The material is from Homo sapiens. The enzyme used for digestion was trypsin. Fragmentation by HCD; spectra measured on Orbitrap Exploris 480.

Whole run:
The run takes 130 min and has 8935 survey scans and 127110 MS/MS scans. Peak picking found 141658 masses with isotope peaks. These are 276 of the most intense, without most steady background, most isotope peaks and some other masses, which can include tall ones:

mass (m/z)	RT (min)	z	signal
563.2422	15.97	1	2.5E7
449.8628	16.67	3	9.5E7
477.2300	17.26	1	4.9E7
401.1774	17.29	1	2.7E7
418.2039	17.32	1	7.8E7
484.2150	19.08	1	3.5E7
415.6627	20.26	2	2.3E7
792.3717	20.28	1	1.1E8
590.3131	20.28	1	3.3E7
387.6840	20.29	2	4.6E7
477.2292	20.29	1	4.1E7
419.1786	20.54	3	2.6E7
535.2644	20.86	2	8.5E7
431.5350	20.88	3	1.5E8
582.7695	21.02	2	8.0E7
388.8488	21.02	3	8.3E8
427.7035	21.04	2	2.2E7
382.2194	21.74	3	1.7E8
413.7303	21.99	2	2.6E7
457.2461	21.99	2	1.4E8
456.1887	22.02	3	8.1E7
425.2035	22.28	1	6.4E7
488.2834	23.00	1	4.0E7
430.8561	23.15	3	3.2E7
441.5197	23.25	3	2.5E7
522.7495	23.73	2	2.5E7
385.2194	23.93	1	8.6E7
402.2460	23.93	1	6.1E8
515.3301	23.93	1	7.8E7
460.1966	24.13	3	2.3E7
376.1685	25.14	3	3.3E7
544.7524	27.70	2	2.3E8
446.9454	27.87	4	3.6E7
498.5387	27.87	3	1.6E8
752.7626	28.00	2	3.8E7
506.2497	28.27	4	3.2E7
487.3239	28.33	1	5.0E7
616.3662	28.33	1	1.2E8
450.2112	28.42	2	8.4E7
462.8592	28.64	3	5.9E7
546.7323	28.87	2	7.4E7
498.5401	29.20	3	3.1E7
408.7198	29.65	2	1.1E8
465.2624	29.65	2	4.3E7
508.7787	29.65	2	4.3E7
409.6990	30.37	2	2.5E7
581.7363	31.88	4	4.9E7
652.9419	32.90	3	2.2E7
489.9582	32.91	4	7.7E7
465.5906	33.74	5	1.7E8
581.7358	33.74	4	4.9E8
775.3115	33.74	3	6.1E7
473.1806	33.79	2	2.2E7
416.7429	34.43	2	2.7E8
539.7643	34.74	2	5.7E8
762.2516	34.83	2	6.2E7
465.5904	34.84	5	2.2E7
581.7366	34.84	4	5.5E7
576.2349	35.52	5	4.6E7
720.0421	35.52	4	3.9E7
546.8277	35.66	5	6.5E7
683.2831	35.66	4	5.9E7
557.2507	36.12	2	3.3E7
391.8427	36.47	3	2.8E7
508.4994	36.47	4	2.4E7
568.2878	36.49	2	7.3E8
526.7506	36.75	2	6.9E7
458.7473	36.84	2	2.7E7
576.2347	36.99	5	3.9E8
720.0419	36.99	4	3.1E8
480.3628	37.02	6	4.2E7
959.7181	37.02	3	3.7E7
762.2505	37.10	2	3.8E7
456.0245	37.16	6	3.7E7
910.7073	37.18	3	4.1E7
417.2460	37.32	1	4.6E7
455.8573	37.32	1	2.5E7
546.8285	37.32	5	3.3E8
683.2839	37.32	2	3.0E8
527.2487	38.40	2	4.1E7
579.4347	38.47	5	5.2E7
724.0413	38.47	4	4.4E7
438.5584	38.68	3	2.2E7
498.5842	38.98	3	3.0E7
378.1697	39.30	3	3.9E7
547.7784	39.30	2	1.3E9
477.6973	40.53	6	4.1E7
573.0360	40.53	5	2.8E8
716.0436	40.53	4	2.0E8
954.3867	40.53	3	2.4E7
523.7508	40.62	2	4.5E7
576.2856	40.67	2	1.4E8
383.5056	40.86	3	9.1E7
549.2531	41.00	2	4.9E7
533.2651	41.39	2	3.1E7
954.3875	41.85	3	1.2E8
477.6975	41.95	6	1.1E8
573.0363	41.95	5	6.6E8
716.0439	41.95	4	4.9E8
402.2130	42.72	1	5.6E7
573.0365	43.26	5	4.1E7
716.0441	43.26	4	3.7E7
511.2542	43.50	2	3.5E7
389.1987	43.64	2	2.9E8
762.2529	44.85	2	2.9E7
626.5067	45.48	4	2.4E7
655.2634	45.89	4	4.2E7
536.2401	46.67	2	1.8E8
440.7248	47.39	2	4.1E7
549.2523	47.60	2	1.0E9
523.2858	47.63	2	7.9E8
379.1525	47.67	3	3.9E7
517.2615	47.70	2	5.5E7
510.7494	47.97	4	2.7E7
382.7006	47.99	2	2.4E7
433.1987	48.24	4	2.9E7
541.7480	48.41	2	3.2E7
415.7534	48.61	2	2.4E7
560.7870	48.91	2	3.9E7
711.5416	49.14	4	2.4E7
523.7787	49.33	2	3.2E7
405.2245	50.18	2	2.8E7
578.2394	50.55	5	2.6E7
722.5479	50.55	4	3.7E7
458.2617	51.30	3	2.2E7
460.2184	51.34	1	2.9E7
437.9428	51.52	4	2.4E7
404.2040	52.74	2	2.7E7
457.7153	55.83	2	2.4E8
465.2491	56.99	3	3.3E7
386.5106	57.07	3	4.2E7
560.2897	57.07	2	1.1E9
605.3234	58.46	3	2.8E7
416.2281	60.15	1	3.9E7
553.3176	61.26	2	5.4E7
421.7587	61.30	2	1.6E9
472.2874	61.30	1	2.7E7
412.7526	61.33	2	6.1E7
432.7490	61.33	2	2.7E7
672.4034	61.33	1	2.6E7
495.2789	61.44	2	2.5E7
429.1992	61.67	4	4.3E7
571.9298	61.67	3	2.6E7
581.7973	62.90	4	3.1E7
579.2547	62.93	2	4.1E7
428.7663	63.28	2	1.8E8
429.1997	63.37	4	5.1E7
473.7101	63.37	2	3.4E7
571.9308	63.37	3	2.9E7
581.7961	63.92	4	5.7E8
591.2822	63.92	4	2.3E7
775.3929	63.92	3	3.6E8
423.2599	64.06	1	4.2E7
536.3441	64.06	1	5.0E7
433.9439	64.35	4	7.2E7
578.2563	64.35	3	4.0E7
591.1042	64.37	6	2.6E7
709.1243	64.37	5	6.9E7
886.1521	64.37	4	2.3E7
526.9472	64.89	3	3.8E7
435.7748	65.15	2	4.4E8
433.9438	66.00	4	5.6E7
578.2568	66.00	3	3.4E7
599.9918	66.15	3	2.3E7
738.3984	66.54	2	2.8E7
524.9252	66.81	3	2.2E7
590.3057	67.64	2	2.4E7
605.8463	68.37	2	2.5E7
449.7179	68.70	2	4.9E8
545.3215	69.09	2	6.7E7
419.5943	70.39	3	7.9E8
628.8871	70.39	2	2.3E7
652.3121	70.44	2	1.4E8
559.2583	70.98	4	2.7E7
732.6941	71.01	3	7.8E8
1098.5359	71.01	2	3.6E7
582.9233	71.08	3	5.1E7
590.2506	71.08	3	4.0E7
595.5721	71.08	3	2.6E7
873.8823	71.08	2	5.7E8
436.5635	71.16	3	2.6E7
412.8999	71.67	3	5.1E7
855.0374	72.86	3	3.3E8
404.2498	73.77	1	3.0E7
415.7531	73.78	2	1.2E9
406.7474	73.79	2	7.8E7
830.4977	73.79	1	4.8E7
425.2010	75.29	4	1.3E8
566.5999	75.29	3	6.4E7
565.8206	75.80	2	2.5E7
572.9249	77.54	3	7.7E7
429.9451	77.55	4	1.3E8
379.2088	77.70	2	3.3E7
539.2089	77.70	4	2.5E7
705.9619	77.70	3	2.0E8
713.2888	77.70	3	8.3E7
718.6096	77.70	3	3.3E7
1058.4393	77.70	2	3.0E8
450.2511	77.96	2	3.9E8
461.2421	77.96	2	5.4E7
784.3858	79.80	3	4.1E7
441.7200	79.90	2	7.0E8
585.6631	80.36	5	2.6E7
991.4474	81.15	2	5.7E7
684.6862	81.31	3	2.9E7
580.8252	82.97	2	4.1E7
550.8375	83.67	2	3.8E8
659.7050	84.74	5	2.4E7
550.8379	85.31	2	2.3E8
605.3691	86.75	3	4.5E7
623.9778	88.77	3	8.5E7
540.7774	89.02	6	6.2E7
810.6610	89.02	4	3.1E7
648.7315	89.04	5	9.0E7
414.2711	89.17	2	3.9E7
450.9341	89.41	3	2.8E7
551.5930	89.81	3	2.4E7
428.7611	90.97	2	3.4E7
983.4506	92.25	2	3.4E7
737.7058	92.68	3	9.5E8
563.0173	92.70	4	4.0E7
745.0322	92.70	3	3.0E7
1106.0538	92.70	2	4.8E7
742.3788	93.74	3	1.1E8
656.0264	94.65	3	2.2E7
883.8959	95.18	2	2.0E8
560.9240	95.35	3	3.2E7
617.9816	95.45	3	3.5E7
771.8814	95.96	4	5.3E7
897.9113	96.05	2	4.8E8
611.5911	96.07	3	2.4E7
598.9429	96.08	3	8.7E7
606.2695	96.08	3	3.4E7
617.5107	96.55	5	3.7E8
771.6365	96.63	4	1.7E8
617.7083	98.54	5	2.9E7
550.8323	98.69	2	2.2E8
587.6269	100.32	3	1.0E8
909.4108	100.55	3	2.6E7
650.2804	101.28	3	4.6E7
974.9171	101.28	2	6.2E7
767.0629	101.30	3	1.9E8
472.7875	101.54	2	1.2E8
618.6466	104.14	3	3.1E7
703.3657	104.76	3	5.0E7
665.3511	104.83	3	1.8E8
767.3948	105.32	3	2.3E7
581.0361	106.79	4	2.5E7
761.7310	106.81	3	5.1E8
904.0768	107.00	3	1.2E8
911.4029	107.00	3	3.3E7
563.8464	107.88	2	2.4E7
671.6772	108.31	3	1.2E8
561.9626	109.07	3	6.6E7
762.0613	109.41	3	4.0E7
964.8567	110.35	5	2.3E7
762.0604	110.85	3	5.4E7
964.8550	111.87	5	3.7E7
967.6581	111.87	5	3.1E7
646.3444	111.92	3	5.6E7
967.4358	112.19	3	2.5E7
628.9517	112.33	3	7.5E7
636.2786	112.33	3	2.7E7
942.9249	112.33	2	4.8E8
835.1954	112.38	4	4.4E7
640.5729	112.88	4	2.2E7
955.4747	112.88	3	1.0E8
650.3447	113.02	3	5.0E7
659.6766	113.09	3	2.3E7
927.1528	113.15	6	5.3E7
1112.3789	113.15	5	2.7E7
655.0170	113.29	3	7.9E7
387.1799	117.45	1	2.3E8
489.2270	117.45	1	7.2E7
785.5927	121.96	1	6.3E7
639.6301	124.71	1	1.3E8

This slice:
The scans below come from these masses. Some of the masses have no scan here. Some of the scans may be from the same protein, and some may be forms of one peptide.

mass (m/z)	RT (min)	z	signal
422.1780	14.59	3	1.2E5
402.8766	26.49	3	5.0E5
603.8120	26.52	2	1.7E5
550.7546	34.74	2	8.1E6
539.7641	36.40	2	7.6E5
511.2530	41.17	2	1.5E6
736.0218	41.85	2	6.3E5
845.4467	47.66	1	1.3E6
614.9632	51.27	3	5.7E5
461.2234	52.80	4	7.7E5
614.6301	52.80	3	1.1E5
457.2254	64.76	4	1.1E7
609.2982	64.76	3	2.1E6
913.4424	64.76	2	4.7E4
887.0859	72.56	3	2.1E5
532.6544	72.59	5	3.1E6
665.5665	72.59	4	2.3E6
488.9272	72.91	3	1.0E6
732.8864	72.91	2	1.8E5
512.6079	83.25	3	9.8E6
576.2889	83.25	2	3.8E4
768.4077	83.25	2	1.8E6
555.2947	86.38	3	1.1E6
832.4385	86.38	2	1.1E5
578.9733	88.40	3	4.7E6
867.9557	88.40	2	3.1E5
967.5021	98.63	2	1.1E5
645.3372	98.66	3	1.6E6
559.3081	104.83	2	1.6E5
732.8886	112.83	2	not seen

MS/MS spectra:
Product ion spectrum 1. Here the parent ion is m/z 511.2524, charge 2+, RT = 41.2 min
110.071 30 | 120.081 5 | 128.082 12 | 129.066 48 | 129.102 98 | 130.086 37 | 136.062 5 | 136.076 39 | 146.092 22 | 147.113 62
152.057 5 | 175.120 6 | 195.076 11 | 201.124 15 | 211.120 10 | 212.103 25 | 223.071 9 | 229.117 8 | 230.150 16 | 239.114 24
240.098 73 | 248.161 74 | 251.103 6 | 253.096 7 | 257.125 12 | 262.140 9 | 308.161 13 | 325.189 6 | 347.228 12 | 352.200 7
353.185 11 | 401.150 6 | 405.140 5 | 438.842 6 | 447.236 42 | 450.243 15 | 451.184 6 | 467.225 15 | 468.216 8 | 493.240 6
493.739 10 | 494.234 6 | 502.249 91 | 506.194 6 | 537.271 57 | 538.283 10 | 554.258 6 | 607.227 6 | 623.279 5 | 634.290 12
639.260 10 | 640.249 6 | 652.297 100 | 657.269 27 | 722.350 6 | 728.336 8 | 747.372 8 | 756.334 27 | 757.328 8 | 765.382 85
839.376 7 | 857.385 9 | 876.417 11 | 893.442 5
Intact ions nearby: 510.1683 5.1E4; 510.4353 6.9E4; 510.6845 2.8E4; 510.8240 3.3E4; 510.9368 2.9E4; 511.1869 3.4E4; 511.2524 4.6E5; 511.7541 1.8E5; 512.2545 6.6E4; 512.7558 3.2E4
Labelled peaks: 129.102 y1-H2O, 130.086 y1-NH3, 147.113 y1, 201.124 internal VT, 229.117 internal LD, 230.150 y2-H2O, 239.114 b2-H2O, 240.098 b2-NH3, 248.161 y2, 257.125 b2, 347.228 y3, 352.200 b3-H2O, 353.185 b3-NH3, 450.243 y4, 467.225 b4-H2O, 502.249 parent-H2O^2+, 537.271 y5, 554.258 b5-H2O, 634.290 y6-H2O, 652.297 y6, 657.269 b6-H2O, 747.372 y7-H2O, 756.334 b7-H2O, 765.382 y7, 857.385 b8-H2O, 876.417 y8-NH3, 893.442 y8
Candidate peptides:
1. QQLDSCVTK, 99%

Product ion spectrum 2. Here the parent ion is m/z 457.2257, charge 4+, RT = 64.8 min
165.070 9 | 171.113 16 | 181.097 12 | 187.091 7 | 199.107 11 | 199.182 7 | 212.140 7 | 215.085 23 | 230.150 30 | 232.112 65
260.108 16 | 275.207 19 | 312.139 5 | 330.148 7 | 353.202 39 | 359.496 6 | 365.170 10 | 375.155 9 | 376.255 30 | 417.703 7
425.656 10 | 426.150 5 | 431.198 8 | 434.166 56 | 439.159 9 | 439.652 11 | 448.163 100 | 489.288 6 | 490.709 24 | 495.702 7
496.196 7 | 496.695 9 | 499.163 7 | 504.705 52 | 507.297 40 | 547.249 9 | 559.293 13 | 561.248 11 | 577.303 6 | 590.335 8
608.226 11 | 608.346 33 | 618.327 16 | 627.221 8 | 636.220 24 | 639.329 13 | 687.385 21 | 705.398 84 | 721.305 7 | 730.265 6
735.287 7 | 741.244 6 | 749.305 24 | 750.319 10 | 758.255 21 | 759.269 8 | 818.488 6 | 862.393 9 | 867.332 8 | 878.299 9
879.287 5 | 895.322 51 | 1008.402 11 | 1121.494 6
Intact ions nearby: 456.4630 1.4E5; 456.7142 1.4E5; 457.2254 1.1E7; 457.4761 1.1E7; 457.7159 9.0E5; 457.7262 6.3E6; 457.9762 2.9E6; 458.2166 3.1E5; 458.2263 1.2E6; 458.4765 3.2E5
Labelled peaks: 171.113 internal PT-CO, 181.097 internal PT-H2O, 199.107 internal PT, 212.140 internal TK-H2O, 230.150 internal TK, 232.112 a2, 260.108 b2, 275.207 y2, 312.139 internal PTM-H2O, 330.148 internal PTM, 353.202 y6^2+, 376.255 y3, 431.198 internal PTMT, 439.159 b7-H2O^2+, 448.163 b7^2+, 489.288 y4-H2O, 495.702 b8-H2O^2+, 499.163 internal DDHM, 504.705 b8^2+, 507.297 y4, 559.293 internal PTMTK, 561.248 b9^2+, 590.335 y5-H2O, 608.346 y5, 627.221 b5, 687.385 y6-H2O, 705.398 y6, 730.265 a6, 758.255 b6, 818.488 y7, 895.322 b7, 1008.402 b8, 1121.494 b9
Candidate peptides:
1. C(cam)VDDHMHLIPTMTKK, 99%

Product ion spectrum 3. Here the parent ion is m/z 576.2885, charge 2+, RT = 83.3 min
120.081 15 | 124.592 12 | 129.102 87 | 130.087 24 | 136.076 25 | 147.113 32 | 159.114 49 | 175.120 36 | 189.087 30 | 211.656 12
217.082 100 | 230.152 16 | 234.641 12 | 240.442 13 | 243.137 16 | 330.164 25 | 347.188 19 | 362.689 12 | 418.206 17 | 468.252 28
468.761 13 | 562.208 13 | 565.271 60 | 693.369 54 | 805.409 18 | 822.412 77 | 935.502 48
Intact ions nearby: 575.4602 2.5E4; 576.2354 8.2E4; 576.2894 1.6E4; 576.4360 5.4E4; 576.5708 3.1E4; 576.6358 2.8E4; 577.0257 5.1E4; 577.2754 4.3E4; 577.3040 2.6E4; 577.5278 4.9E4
Labelled peaks: 120.081 imm(F), 175.120 y1, 189.087 a2, 217.082 b2, 330.164 b3, 347.188 y5^2+, 418.206 y3, 468.252 y7^2+, 565.271 y4, 693.369 y5, 822.412 y6, 935.502 y7
Candidate peptides:
1. SELEKFQDR, 99%

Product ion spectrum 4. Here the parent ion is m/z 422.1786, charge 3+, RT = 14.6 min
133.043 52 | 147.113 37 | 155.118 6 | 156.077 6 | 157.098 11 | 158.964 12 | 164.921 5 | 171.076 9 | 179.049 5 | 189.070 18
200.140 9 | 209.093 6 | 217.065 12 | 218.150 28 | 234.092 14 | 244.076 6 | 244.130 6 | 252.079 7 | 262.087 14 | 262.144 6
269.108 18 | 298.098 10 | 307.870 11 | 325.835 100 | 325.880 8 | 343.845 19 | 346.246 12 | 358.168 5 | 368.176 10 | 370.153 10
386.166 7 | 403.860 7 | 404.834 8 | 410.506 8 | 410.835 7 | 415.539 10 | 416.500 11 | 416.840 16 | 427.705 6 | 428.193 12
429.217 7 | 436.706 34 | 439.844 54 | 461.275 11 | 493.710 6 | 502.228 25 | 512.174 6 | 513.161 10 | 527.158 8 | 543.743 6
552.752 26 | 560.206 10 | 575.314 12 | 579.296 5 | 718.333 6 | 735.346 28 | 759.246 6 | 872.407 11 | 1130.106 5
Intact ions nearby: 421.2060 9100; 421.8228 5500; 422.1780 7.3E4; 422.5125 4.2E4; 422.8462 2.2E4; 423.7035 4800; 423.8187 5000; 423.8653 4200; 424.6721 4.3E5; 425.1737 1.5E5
Labelled peaks: 133.043 a1, 147.113 y1, 200.140 y2-H2O, 218.150 y2, 234.092 a2, 244.076 b2-H2O, 244.130 internal DK, 262.087 b2, 269.108 internal MH, 298.098 internal HC(cam), 346.246 y3, 368.176 y6^2+, 370.153 internal TMH, 416.500 parent-NH3^3+, 427.705 y7-H2O^2+, 428.193 y7-NH3^2+, 436.706 y7^2+, 461.275 y4, 493.710 y8-NH3^2+, 502.228 y8^2+, 512.174 b4-H2O, 543.743 y9-H2O^2+, 552.752 y9^2+, 575.314 y5, 735.346 y6, 872.407 y7
Candidate peptides:
1. C(cam)TMHC(cam)NDKAK, 99%

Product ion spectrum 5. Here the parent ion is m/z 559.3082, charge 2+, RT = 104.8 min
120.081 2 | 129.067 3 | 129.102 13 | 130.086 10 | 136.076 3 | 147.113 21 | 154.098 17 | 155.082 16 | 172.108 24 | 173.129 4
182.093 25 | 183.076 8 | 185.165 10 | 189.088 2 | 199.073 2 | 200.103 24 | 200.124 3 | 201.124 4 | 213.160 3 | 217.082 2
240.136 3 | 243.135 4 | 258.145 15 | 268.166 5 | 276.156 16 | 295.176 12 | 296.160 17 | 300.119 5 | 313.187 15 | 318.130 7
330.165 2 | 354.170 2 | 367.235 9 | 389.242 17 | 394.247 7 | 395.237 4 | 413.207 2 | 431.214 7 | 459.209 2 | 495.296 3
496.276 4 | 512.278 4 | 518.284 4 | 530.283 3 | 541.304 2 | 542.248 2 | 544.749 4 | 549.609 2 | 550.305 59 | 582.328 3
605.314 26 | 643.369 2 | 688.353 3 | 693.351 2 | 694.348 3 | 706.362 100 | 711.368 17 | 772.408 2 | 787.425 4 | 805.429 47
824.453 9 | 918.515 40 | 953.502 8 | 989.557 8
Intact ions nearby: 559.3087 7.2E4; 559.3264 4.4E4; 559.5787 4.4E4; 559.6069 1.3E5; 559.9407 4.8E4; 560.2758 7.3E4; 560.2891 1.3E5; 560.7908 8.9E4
Labelled peaks: 129.102 y1-H2O, 130.086 y1-NH3, 147.113 y1, 172.108 a2, 173.129 internal VT-CO, 182.093 b2-H2O, 183.076 b2-NH3, 185.165 internal LV-CO, 189.088 internal TS, 199.073 internal SE-H2O, 200.103 b2, 201.124 internal VT, 213.160 internal LV, 217.082 internal SE, 243.135 internal EL, 258.145 y2-H2O, 276.156 y2, 295.176 b3-H2O, 296.160 b3-NH3, 300.119 internal TSE-H2O, 313.187 b3, 318.130 internal TSE, 330.165 internal SEL, 389.242 y3, 394.247 b4-H2O, 431.214 internal TSEL, 459.209 internal SELE, 495.296 b5-H2O, 496.276 b5-NH3, 518.284 y4, 550.305 parent-H2O^2+, 582.328 b6-H2O, 605.314 y5, 688.353 y6-H2O, 706.362 y6, 711.368 b7-H2O, 787.425 y7-H2O, 805.429 y7, 824.453 b8-H2O, 918.515 y8, 953.502 b9-H2O, 989.557 y9
Candidate peptides:
1. QALVTSELEK, 99%

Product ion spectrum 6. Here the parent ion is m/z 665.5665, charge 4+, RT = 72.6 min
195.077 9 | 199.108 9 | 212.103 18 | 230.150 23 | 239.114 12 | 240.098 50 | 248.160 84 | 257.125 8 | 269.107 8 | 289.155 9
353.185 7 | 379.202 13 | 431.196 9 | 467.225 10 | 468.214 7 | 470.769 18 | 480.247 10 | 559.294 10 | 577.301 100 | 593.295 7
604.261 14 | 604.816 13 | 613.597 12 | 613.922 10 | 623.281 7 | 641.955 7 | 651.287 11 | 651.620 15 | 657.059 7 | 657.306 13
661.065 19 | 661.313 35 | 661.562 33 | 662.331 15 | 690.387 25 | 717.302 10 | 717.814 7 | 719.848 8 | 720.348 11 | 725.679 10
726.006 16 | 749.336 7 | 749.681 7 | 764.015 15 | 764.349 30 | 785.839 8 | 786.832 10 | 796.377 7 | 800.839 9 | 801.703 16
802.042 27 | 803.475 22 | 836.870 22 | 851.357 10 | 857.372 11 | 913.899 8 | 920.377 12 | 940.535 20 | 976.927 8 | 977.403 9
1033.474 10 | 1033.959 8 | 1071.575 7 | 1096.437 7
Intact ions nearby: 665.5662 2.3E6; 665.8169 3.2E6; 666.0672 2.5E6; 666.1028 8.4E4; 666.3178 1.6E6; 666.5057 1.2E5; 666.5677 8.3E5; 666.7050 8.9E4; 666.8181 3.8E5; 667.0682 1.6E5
Labelled peaks: 199.108 internal PT, 230.150 y2-H2O, 239.114 b2-H2O, 240.098 b2-NH3, 248.160 y2, 257.125 b2, 289.155 y5^2+, 353.185 b3-NH3, 379.202 y3, 431.196 internal PTMT, 467.225 b4-H2O, 468.214 b4-NH3, 470.769 y8^2+, 480.247 y4, 559.294 y5-H2O, 577.301 y5, 661.065 parent-H2O^4+, 661.313 parent-NH3^4+, 661.562 parent-NH3^4+ M+1, 662.331 y17^3+, 690.387 y6, 725.679 y19^3+, 764.015 y20^3+, 764.349 y20^3+ M+1, 786.832 b14^2+, 801.703 y21^3+, 802.042 y21^3+ M+1, 803.475 y7, 851.357 b15-H2O^2+, 857.372 b8-H2O, 920.377 b16-NH3^2+, 940.535 y8, 976.927 b17-NH3^2+, 1033.474 b18-NH3^2+
Candidate peptides:
1. QQLDSCVTKCVDDHM(ox)HLIPTMTK, 95%

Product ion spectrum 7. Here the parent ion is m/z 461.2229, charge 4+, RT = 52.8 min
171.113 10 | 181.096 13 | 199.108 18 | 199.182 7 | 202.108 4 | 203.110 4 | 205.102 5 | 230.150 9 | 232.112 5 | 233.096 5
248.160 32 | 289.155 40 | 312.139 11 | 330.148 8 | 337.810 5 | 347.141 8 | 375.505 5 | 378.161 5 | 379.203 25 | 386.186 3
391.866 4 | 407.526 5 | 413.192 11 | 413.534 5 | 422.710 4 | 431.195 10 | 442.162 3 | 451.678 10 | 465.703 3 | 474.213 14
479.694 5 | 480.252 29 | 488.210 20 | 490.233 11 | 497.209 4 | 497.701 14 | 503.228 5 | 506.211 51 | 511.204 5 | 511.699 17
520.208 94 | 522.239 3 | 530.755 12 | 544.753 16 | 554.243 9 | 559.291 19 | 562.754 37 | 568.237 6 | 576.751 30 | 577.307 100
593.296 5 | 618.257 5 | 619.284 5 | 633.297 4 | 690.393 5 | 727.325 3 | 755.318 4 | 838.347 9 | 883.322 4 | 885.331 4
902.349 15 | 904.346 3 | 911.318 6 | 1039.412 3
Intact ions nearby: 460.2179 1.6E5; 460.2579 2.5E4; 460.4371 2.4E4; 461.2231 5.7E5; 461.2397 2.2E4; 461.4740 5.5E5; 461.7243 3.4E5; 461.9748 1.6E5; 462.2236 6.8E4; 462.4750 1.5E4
Relative to scan 6, the neutral mass is about 817.37 Da lighter. Shared peaks include scan 6's y2, y3, y4, y5, y5^2+ and y6.
Labelled peaks: 171.113 internal PT-CO, 181.096 y3-H2O^2+, 199.108 internal PT, 205.102 internal TM-CO, 230.150 y2-H2O, 232.112 y4-NH3^2+, 233.096 internal TM, 248.160 y2, 289.155 y5^2+, 312.139 internal PTM-H2O, 330.148 internal PTM, 347.141 b8^3+, 378.161 b6^2+, 379.203 y3, 431.195 internal PTMT, 451.678 b7^2+, 480.252 y4, 503.228 b4, 511.204 b8-H2O^2+, 511.699 b8-NH3^2+, 520.208 b8^2+, 559.291 y5-H2O, 568.237 b9-NH3^2+, 576.751 b9^2+, 577.307 y5, 618.257 b5, 633.297 b10^2+, 690.393 y6, 727.325 a6, 755.318 b6, 838.347 b7-CH4SO, 885.331 b7-NH3, 902.349 b7, 1039.412 b8
Candidate peptides:
1. KC(cam)VDDHM(ox)HLIPTMTK, 99%

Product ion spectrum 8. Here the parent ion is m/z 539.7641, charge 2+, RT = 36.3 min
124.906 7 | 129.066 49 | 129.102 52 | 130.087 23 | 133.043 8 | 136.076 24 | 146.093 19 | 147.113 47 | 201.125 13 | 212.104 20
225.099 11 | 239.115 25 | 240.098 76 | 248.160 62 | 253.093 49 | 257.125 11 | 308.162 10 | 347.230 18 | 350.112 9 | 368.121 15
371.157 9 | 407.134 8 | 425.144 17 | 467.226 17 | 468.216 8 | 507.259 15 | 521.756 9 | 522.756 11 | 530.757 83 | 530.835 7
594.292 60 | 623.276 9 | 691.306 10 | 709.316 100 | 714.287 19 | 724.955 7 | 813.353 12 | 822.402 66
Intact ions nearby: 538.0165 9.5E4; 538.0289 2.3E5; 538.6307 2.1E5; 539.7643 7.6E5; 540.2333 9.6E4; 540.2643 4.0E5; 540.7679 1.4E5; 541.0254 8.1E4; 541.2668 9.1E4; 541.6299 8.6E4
Against scan 1, the neutral mass is about 57.02 Da heavier. Recurring here: scan 1's b2, y1, y2 and y3. Moved by the same mass: that scan's y4 to 507.259, y5 to 594.292, y6 to 709.316, y7 to 822.402.
Labelled peaks: 129.102 y1-H2O, 130.087 y1-NH3, 133.043 imm(C(cam)), 147.113 y1, 201.125 internal VT, 239.115 b2-H2O, 240.098 b2-NH3, 248.160 y2, 257.125 b2, 347.230 y3, 467.226 b4-H2O, 507.259 y4, 530.757 parent-H2O^2+, 594.292 y5, 691.306 y6-H2O, 709.316 y6, 714.287 b6-H2O, 813.353 b7-H2O, 822.402 y7
Candidate peptides:
1. QQLDSC(cam)VTK, 99%

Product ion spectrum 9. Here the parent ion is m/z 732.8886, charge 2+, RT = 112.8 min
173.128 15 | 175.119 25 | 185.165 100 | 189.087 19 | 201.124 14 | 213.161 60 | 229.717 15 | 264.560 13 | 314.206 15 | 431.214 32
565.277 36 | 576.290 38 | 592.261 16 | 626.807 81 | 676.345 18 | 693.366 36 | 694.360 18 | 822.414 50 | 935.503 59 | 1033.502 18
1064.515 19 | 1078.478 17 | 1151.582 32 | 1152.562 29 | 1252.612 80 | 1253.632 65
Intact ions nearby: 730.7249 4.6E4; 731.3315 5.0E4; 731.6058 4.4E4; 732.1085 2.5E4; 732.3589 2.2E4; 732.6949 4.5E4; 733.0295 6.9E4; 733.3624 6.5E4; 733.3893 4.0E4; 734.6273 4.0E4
Compared with scan 3, this peptide measures about 313.20 Da heavier. Shared peaks include scan 3's y1, y4, y5, y6 and y7.
Labelled peaks: 173.128 internal VT-CO, 175.119 y1, 185.165 a2, 189.087 internal TS, 201.124 internal VT, 213.161 b2, 314.206 b3, 431.214 internal TSEL, 565.277 y4, 576.290 y9^2+, 626.807 y10^2+, 676.345 y11^2+, 693.366 y5, 822.414 y6, 935.503 y7, 1151.582 y9, 1252.612 y10
Candidate peptides:
1. LVTSELEKFQDR, 99%

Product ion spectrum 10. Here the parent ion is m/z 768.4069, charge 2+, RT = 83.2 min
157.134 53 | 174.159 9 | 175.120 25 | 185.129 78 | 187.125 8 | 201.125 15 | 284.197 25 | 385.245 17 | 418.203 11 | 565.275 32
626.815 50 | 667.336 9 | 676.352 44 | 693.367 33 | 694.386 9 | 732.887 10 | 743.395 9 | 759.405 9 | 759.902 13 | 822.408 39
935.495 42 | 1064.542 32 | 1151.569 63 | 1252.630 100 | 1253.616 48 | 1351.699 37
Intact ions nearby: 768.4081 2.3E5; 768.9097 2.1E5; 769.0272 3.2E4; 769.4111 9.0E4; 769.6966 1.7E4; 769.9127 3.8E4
Compared with scan 9, this peptide measures about 71.04 Da heavier. Shared peaks include scan 9's y4, y5, y6, y7, y9, y10, y10^2+ and y11^2+. Moved by the same mass: that scan's b2 to 284.197 (b3 here), b3 to 385.245 (b4 here).
Labelled peaks: 157.134 a2, 175.120 y1, 185.129 b2, 201.125 internal VT, 284.197 b3, 385.245 b4, 418.203 y3, 565.275 y4, 626.815 y10^2+, 667.336 y11-H2O^2+, 676.352 y11^2+, 693.367 y5, 732.887 y12^2+, 759.405 parent-H2O^2+, 759.902 parent-NH3^2+, 822.408 y6, 935.495 y7, 1064.542 y8, 1151.569 y9, 1252.630 y10, 1351.699 y11
Candidate peptides:
1. ALVTSELEKFQDR, 99%

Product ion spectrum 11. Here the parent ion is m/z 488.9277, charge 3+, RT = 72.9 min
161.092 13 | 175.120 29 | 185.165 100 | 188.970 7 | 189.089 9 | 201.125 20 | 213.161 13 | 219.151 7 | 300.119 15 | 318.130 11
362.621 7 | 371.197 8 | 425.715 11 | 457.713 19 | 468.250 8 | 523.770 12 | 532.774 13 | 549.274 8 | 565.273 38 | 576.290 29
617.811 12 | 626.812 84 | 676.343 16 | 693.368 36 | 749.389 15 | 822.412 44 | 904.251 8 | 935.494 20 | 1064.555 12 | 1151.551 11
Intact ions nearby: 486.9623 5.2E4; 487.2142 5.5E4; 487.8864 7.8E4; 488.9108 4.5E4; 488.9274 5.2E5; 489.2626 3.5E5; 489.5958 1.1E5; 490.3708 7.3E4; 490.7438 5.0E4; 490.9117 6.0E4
Same neutral mass as scan 9, in a different charge state, but 40 min earlier. The peaks in common include that scan's y1, y4, y5, y6, y7, y9^2+, y10^2+ and y11^2+.
Labelled peaks: 161.092 internal TS-CO, 175.120 y1, 185.165 a2, 189.089 internal TS, 201.125 internal VT, 213.161 b2, 300.119 internal TSE-H2O, 318.130 internal TSE, 468.250 y7^2+, 523.770 y8-H2O^2+, 532.774 y8^2+, 565.273 y4, 576.290 y9^2+, 617.811 y10-H2O^2+, 626.812 y10^2+, 676.343 y11^2+, 693.368 y5, 822.412 y6, 935.494 y7
Candidate peptides:
1. LVTSELEKFQDR, 99%

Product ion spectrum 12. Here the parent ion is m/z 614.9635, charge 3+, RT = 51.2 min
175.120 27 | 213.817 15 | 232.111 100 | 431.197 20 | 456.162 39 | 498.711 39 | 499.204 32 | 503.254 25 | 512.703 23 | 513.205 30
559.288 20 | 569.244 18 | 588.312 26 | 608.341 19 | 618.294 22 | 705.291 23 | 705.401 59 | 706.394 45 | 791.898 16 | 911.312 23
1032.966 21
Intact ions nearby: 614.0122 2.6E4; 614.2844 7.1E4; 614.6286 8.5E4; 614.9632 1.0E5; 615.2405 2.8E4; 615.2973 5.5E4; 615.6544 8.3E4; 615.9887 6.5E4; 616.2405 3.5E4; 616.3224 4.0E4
Labelled peaks: 232.111 a2, 431.197 internal PTMT, 456.162 b7^2+, 512.703 b8^2+, 513.205 b8^2+ M+1, 559.288 internal PTMTK, 569.244 b9^2+, 608.341 y5, 705.401 y6, 791.898 y13^2+, 911.312 b7
Candidate peptides:
1. C(cam)VDDHM(ox)HLIPTMTKK selected as M+1, 90%

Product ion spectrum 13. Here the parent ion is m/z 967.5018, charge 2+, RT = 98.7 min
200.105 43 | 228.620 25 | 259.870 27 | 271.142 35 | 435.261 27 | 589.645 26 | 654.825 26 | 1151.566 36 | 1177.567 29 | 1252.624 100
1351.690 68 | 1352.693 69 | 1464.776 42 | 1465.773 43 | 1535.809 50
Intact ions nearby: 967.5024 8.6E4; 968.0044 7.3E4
Relative to scan 10, this peptide measures about 398.19 Da heavier. Recurring here: that scan's y9, y10 and y11.
Labelled peaks: 200.105 b2, 271.142 b3, 1151.566 y9, 1252.624 y10, 1351.690 y11, 1352.693 b13-NH3, 1464.776 y12, 1465.773 y12 M+1, 1535.809 y13
Candidate peptides:
1. AQAQALVTSELEKFQDR, 90%

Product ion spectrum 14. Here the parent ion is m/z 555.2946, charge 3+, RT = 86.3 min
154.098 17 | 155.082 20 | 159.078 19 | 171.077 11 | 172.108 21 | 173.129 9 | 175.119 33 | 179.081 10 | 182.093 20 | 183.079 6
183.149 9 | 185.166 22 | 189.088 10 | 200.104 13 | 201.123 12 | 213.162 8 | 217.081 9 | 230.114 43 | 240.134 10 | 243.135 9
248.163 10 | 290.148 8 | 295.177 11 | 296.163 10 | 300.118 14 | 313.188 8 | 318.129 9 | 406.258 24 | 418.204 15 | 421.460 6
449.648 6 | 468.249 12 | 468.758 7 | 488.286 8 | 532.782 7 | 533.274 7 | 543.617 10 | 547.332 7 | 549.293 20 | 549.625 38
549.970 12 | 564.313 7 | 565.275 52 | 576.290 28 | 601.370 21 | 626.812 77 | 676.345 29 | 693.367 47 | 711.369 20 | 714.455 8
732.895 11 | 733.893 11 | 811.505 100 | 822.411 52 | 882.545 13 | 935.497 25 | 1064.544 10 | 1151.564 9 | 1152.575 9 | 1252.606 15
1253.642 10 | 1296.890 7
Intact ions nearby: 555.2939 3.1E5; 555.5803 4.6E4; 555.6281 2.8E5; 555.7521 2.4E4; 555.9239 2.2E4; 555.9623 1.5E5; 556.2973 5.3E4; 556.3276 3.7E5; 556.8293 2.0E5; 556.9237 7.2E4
Against scan 10, this peptide measures about 128.06 Da heavier. The peaks in common include scan 10's y6, y7, y8, y9, y10, y10^2+, y11^2+ and y12^2+. Shifted by that mass: that scan's b2 to 313.188 (b3 here).
Labelled peaks: 171.077 internal TS-H2O, 172.108 a2, 173.129 internal VT-CO, 175.119 y1, 182.093 b2-H2O, 183.079 b2-NH3, 185.166 internal LV-CO, 189.088 internal TS, 200.104 b2, 201.123 internal VT, 213.162 internal LV, 217.081 internal SE, 243.135 internal EL, 290.148 y2, 295.177 b3-H2O, 296.163 b3-NH3, 300.118 internal TSE-H2O, 313.188 b3, 318.129 internal TSE, 418.204 y3, 468.249 y7^2+, 532.782 y8^2+, 533.274 internal EKFQ, 549.293 parent-H2O^3+, 549.625 parent-NH3^3+, 565.275 y4, 576.290 y9^2+, 626.812 y10^2+, 676.345 y11^2+, 693.367 y5, 711.369 b7-H2O, 732.895 y12^2+, 822.411 y6, 935.497 y7, 1064.544 y8, 1151.564 y9, 1152.575 y9 M+1, 1252.606 y10
Candidate peptides:
1. QALVTSELEKFQDR, 99%

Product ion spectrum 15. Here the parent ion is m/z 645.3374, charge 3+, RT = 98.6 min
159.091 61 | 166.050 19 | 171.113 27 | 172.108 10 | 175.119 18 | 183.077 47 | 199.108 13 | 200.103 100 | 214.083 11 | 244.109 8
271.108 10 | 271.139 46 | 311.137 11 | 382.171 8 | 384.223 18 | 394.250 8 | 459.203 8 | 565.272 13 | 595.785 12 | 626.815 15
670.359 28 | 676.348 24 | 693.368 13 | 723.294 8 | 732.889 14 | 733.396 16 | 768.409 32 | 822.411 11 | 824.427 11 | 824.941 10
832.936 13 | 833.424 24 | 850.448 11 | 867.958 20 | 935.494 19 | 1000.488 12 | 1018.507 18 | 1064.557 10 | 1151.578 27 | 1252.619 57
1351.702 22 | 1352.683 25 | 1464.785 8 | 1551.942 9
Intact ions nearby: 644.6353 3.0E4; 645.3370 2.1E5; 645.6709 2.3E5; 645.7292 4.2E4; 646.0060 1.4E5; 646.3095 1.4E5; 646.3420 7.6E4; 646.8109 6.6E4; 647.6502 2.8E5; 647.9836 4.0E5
Same neutral mass as scan 13, in a different charge state and at about the same time. Recurring here: that scan's b2, b3, y9, y10, y11 and y12.
Labelled peaks: 172.108 a2, 175.119 y1, 183.077 b2-NH3, 200.103 b2, 271.139 b3, 382.171 b4-NH3, 384.223 internal AQAL, 565.272 y4, 626.815 y10^2+, 676.348 y11^2+, 693.368 y5, 732.889 y12^2+, 733.396 y12^2+ M+1, 768.409 y13^2+, 822.411 y6, 867.958 y15^2+, 935.494 y7, 1151.578 y9, 1252.619 y10, 1351.702 y11, 1464.785 y12
Candidate peptides:
1. AQAQALVTSELEKFQDR, 99%

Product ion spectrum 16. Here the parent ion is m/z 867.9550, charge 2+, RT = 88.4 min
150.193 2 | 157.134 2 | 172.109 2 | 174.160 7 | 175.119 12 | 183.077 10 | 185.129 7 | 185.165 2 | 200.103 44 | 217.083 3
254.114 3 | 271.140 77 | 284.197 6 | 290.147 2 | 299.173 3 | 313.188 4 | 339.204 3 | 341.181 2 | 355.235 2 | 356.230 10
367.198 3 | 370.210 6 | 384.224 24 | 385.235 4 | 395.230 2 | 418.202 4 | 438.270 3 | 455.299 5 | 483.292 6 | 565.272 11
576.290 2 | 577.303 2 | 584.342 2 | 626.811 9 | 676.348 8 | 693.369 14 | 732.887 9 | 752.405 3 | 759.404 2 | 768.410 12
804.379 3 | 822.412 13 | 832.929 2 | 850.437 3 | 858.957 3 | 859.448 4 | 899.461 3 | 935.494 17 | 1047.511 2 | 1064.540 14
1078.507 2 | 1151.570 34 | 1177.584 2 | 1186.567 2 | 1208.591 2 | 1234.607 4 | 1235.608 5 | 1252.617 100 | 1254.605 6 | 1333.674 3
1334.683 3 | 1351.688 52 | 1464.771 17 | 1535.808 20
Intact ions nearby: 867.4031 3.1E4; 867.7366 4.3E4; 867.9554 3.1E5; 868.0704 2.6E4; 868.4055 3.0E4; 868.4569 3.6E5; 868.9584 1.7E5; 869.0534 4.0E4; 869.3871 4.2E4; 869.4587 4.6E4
Relative to scan 14, this peptide measures about 71.03 Da heavier. Shared peaks include that scan's y7, y8, y9, y9^2+, y10, y10^2+, y11^2+ and y12^2+. Moved by the same mass: that scan's b2 to 271.140 (b3 here), b3 to 384.224 (b4 here).
Labelled peaks: 157.134 internal AL-CO, 172.109 a2, 175.119 y1, 183.077 b2-NH3, 185.129 internal AL, 200.103 b2, 217.083 internal SE, 254.114 b3-NH3, 271.140 b3, 284.197 internal ALV, 290.147 y2, 313.188 internal QAL, 356.230 a4, 367.198 b4-NH3, 384.224 b4, 418.202 y3, 455.299 a5, 483.292 b5, 565.272 y4, 576.290 y9^2+, 577.303 b11-NH3^2+, 584.342 b6, 626.811 y10^2+, 676.348 y11^2+, 693.369 y5, 732.887 y12^2+, 759.404 y13-H2O^2+, 768.410 y13^2+, 822.412 y6, 858.957 parent-H2O^2+, 859.448 parent-NH3^2+, 935.494 y7, 1047.511 y8-NH3, 1064.540 y8, 1151.570 y9, 1234.607 y10-H2O, 1235.608 y10-H2O M+1, 1252.617 y10, 1333.674 y11-H2O, 1334.683 y11-H2O M+1, 1351.688 y11, 1464.771 y12, 1535.808 y13
Candidate peptides:
1. AQALVTSELEKFQDR, 99%

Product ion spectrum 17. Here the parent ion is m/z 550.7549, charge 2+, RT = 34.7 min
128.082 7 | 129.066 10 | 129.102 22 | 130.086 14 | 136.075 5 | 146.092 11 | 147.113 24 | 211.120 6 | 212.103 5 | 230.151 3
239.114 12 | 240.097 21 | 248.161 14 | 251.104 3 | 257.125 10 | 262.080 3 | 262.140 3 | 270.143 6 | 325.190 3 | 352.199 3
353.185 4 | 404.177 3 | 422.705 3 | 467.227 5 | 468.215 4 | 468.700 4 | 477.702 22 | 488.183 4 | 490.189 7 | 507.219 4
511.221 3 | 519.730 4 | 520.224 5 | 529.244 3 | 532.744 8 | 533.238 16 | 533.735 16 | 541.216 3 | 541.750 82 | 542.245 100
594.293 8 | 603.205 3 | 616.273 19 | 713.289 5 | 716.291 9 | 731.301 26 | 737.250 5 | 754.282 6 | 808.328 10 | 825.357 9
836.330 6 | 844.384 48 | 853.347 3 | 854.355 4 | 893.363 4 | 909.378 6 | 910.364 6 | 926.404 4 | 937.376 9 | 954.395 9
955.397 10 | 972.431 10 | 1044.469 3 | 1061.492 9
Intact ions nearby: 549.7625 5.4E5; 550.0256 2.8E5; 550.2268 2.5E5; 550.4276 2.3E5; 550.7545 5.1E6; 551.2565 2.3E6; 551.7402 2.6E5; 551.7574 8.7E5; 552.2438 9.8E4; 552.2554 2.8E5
Compared with scan 8, this peptide measures about 21.98 Da heavier. Shared peaks include that scan's b2, y1, y2 and y5. Shifted by that mass: scan 8's y6 to 731.301, y7 to 844.384.
Labelled peaks: 129.102 y1-H2O, 130.086 y1-NH3, 147.113 y1, 230.151 y2-H2O, 239.114 b2-H2O, 240.097 b2-NH3, 248.161 y2, 257.125 b2, 352.199 b3-H2O, 353.185 b3-NH3, 490.189 b4-NH3, 507.219 b4, 541.750 parent-H2O^2+, 542.245 parent-NH3^2+, 594.293 y5, 713.289 y6-H2O, 731.301 y6, 737.250 b6-NH3, 754.282 b6, 825.357 a7, 836.330 b7-NH3, 844.384 y7, 853.347 b7, 926.404 a8, 937.376 b8-NH3, 954.395 b8, 955.397 b8 M+1
Candidate peptides:
1. QQLDSC(cam)VTK with a sodium ion in place of a proton (+21.982 Da) (unlocalised), 90%

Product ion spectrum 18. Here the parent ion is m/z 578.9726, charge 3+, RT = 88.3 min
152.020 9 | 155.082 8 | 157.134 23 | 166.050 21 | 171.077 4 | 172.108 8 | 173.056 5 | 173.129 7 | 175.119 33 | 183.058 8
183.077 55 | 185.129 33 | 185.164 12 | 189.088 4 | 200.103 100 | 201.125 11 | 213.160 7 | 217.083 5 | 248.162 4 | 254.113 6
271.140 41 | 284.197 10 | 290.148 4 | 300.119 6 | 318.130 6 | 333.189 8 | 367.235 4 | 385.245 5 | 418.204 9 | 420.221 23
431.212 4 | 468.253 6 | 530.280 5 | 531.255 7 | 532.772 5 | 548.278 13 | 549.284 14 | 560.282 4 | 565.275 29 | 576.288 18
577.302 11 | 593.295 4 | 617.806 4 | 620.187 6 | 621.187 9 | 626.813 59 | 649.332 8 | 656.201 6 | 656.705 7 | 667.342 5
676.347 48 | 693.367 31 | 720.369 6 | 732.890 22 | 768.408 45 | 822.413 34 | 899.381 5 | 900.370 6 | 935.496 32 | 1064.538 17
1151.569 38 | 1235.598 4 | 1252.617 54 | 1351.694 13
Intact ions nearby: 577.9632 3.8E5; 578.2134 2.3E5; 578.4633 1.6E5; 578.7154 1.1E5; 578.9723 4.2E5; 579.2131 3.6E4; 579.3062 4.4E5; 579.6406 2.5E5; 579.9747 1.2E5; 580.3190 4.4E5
The same neutral mass as scan 16, in a different charge state and at about the same time. Shared peaks include scan 16's y9, y9^2+, y10, y10^2+, y11, y11^2+, y12^2+ and y13^2+.
Labelled peaks: 157.134 internal AL-CO, 171.077 internal TS-H2O, 172.108 a2, 173.129 internal VT-CO, 175.119 y1, 183.077 b2-NH3, 185.129 internal AL, 185.164 internal LV-CO, 189.088 internal TS, 200.103 b2, 201.125 internal VT, 213.160 internal LV, 217.083 internal SE, 254.113 b3-NH3, 271.140 b3, 284.197 internal ALV, 290.148 y2, 300.119 internal TSE-H2O, 318.130 internal TSE, 385.245 internal ALVT, 418.204 y3, 431.212 internal TSEL, 468.253 y7^2+, 532.772 y8^2+, 565.275 y4, 576.288 y9^2+, 617.806 y10-H2O^2+, 626.813 y10^2+, 667.342 y11-H2O^2+, 676.347 y11^2+, 693.367 y5, 732.890 y12^2+, 768.408 y13^2+, 822.413 y6, 935.496 y7, 1064.538 y8, 1151.569 y9, 1235.598 y10-NH3, 1252.617 y10, 1351.694 y11
Candidate peptides:
1. AQALVTSELEKFQDR, 99%

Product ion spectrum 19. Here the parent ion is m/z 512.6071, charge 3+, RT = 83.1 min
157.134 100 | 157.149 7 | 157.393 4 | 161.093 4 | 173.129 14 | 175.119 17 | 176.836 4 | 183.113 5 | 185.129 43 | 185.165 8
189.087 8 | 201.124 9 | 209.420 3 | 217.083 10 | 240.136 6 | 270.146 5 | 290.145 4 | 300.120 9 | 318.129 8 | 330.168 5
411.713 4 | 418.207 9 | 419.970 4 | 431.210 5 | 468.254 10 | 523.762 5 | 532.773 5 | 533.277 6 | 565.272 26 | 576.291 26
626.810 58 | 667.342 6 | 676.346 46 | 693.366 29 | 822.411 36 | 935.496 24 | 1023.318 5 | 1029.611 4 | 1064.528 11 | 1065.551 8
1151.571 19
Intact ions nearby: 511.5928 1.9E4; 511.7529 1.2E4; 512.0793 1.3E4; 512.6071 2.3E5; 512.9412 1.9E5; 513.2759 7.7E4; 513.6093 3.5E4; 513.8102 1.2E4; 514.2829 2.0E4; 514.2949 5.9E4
The same neutral mass as scan 10, in a different charge state and at about the same time. Recurring here: scan 10's y4, y5, y6, y7, y8, y9, y10^2+ and y11^2+.
Labelled peaks: 157.134 a2, 161.093 internal TS-CO, 173.129 internal VT-CO, 175.119 y1, 183.113 internal VT-H2O, 185.129 b2, 189.087 internal TS, 201.124 internal VT, 217.083 internal SE, 290.145 y2, 300.120 internal TSE-H2O, 318.129 internal TSE, 330.168 internal SEL, 411.713 y6^2+, 418.207 y3, 468.254 y7^2+, 523.762 y8-H2O^2+, 532.773 y8^2+, 533.277 y8^2+ M+1, 565.272 y4, 576.291 y9^2+, 626.810 y10^2+, 667.342 y11-H2O^2+, 676.346 y11^2+, 693.366 y5, 822.411 y6, 935.496 y7, 1064.528 y8, 1151.571 y9
Candidate peptides:
1. ALVTSELEKFQDR, 99%

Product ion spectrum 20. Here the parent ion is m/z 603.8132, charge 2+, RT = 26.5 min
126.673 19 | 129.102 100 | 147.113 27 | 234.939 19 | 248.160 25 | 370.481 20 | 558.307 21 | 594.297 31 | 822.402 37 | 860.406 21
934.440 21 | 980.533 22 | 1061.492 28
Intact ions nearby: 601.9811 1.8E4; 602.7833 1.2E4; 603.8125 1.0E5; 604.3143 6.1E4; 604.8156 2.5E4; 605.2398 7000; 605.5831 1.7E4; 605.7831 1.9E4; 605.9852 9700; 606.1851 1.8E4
Relative to scan 8, this peptide measures about 128.10 Da heavier. Shared peaks include scan 8's y1, y2, y5 and y7.
Labelled peaks: 129.102 y1-H2O, 147.113 y1, 248.160 y2, 594.297 y5, 822.402 y7, 860.406 b7, 1061.492 y9-NH3
Candidate peptides:
1. KQQLDSC(cam)VTK, 99%

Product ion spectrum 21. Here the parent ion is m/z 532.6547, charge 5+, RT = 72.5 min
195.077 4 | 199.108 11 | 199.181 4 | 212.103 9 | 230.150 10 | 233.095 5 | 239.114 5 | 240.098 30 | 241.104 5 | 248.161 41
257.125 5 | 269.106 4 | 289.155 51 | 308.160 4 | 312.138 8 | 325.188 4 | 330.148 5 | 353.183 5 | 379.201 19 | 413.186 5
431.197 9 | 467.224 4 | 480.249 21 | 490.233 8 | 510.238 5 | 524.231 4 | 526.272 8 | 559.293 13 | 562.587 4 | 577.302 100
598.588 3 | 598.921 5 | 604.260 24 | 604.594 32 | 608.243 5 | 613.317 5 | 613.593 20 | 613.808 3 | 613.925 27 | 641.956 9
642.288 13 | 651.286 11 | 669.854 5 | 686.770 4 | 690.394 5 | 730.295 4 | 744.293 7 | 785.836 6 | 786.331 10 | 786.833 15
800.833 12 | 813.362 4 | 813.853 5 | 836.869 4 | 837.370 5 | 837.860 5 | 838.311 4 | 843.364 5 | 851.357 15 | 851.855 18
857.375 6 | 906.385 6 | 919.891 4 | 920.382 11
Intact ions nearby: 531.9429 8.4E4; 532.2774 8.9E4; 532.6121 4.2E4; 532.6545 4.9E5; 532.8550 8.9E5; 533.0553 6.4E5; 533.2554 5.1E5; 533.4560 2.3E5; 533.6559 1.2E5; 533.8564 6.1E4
The same neutral mass as scan 6, in a different charge state and at about the same time. Shared peaks include that scan's b2, y2, y3, y4, y5 and y5^2+.
Labelled peaks: 199.108 internal PT, 230.150 y2-H2O, 233.095 internal TM, 239.114 b2-H2O, 240.098 b2-NH3, 248.161 y2, 257.125 b2, 289.155 y5^2+, 312.138 internal PTM-H2O, 330.148 internal PTM, 353.183 b3-NH3, 379.201 y3, 431.197 internal PTMT, 467.224 b4-H2O, 480.249 y4, 559.293 y5-H2O, 577.302 y5, 851.357 b15-H2O^2+, 851.855 b15-NH3^2+, 857.375 b8-H2O, 919.891 b16-H2O^2+, 920.382 b16-NH3^2+
Candidate peptides:
1. QQLDSCVTKCVDDHM(ox)HLIPTMTK, 90%

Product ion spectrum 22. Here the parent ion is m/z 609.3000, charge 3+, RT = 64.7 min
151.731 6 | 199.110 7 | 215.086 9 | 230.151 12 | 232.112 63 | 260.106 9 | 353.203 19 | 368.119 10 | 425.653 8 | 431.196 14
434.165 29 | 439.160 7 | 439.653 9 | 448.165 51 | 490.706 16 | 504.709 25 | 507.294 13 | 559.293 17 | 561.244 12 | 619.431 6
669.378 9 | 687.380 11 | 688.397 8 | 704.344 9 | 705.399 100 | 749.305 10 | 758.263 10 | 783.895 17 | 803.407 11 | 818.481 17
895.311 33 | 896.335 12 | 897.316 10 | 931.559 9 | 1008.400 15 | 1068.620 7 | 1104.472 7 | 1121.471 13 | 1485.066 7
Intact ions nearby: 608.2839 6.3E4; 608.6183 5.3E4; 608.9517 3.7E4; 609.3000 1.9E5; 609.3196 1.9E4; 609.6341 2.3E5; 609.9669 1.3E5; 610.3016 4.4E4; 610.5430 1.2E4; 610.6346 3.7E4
Same neutral mass as scan 2, at another charge and at about the same time. Recurring here: that scan's b8, b8^2+, b9, b9^2+, y4, y6, y6^2+ and y7.
Labelled peaks: 199.110 internal PT, 230.151 internal TK, 232.112 a2, 260.106 b2, 353.203 y6^2+, 368.119 internal DDH, 431.196 internal PTMT, 439.160 b7-H2O^2+, 448.165 b7^2+, 504.709 b8^2+, 507.294 y4, 559.293 internal PTMTK, 561.244 b9^2+, 687.380 y6-H2O, 705.399 y6, 758.263 b6, 783.895 y13^2+, 818.481 y7, 895.311 b7, 931.559 y8, 1008.400 b8, 1068.620 y9, 1121.471 b9
Candidate peptides:
1. C(cam)VDDHMHLIPTMTKK, 90%

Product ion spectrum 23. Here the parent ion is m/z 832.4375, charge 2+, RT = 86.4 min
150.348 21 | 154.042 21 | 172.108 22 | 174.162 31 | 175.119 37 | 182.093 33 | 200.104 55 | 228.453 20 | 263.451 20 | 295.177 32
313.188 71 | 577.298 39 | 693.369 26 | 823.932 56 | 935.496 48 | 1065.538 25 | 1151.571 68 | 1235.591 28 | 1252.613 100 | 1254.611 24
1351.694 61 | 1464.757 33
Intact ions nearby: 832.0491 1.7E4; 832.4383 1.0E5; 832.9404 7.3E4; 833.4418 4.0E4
The same neutral mass as scan 14, in a different charge state and at about the same time. Shared peaks include scan 14's b2, b3, y1, y5, y7, y9 and y10.
Labelled peaks: 172.108 a2, 175.119 y1, 182.093 b2-H2O, 200.104 b2, 295.177 b3-H2O, 313.188 b3, 693.369 y5, 823.932 parent-NH3^2+, 935.496 y7, 1151.571 y9, 1235.591 y10-NH3, 1252.613 y10, 1351.694 y11
Candidate peptides:
1. QALVTSELEKFQDR, 99%

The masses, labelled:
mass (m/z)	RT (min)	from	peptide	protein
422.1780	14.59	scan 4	C(cam)TMHC(cam)NDKAK	FAM136A
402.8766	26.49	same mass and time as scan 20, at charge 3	KQQLDSC(cam)VTK	FAM136A
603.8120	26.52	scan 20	KQQLDSC(cam)VTK	FAM136A
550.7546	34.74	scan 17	QQLDSC(cam)VTK with a sodium ion in place of a proton (+21.982 Da); the site is not settled	FAM136A
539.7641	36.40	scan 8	QQLDSC(cam)VTK	FAM136A
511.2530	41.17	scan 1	QQLDSCVTK	FAM136A
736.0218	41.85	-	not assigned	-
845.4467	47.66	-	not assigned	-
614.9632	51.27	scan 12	C(cam)VDDHM(ox)HLIPTMTKK selected as M+1	FAM136A
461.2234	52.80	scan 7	KC(cam)VDDHM(ox)HLIPTMTK	FAM136A
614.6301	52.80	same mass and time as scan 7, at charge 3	KC(cam)VDDHM(ox)HLIPTMTK	FAM136A
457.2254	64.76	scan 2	C(cam)VDDHMHLIPTMTKK	FAM136A
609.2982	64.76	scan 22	C(cam)VDDHMHLIPTMTKK	FAM136A
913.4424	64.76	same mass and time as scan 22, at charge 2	C(cam)VDDHMHLIPTMTKK	FAM136A
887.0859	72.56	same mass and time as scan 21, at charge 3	QQLDSCVTKCVDDHM(ox)HLIPTMTK	FAM136A
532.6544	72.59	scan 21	QQLDSCVTKCVDDHM(ox)HLIPTMTK	FAM136A
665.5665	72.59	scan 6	QQLDSCVTKCVDDHM(ox)HLIPTMTK	FAM136A
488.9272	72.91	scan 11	LVTSELEKFQDR	FAM136A
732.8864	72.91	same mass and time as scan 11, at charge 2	LVTSELEKFQDR	FAM136A
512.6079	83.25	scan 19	ALVTSELEKFQDR	FAM136A
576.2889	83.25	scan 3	SELEKFQDR	FAM136A
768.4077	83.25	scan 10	ALVTSELEKFQDR	FAM136A
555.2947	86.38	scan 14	QALVTSELEKFQDR	FAM136A
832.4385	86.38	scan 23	QALVTSELEKFQDR	FAM136A
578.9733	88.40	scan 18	AQALVTSELEKFQDR	FAM136A
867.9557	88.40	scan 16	AQALVTSELEKFQDR	FAM136A
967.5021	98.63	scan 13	AQAQALVTSELEKFQDR	FAM136A
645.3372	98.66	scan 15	AQAQALVTSELEKFQDR	FAM136A
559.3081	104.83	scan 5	QALVTSELEK	FAM136A
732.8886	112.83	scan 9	LVTSELEKFQDR	FAM136A

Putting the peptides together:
- Scans 1, 2, 3, 4, 5, 6, 7, 8, 9, 10, 11, 12, 13, 14, 15, 16, 17, 18, 19, 20, 21, 22 and 23: 13 peptides of Protein FAM136A (FAM136A, Q96C01). These scans cover residues 62-78, 82-91 and 104-128 of its 138 residues.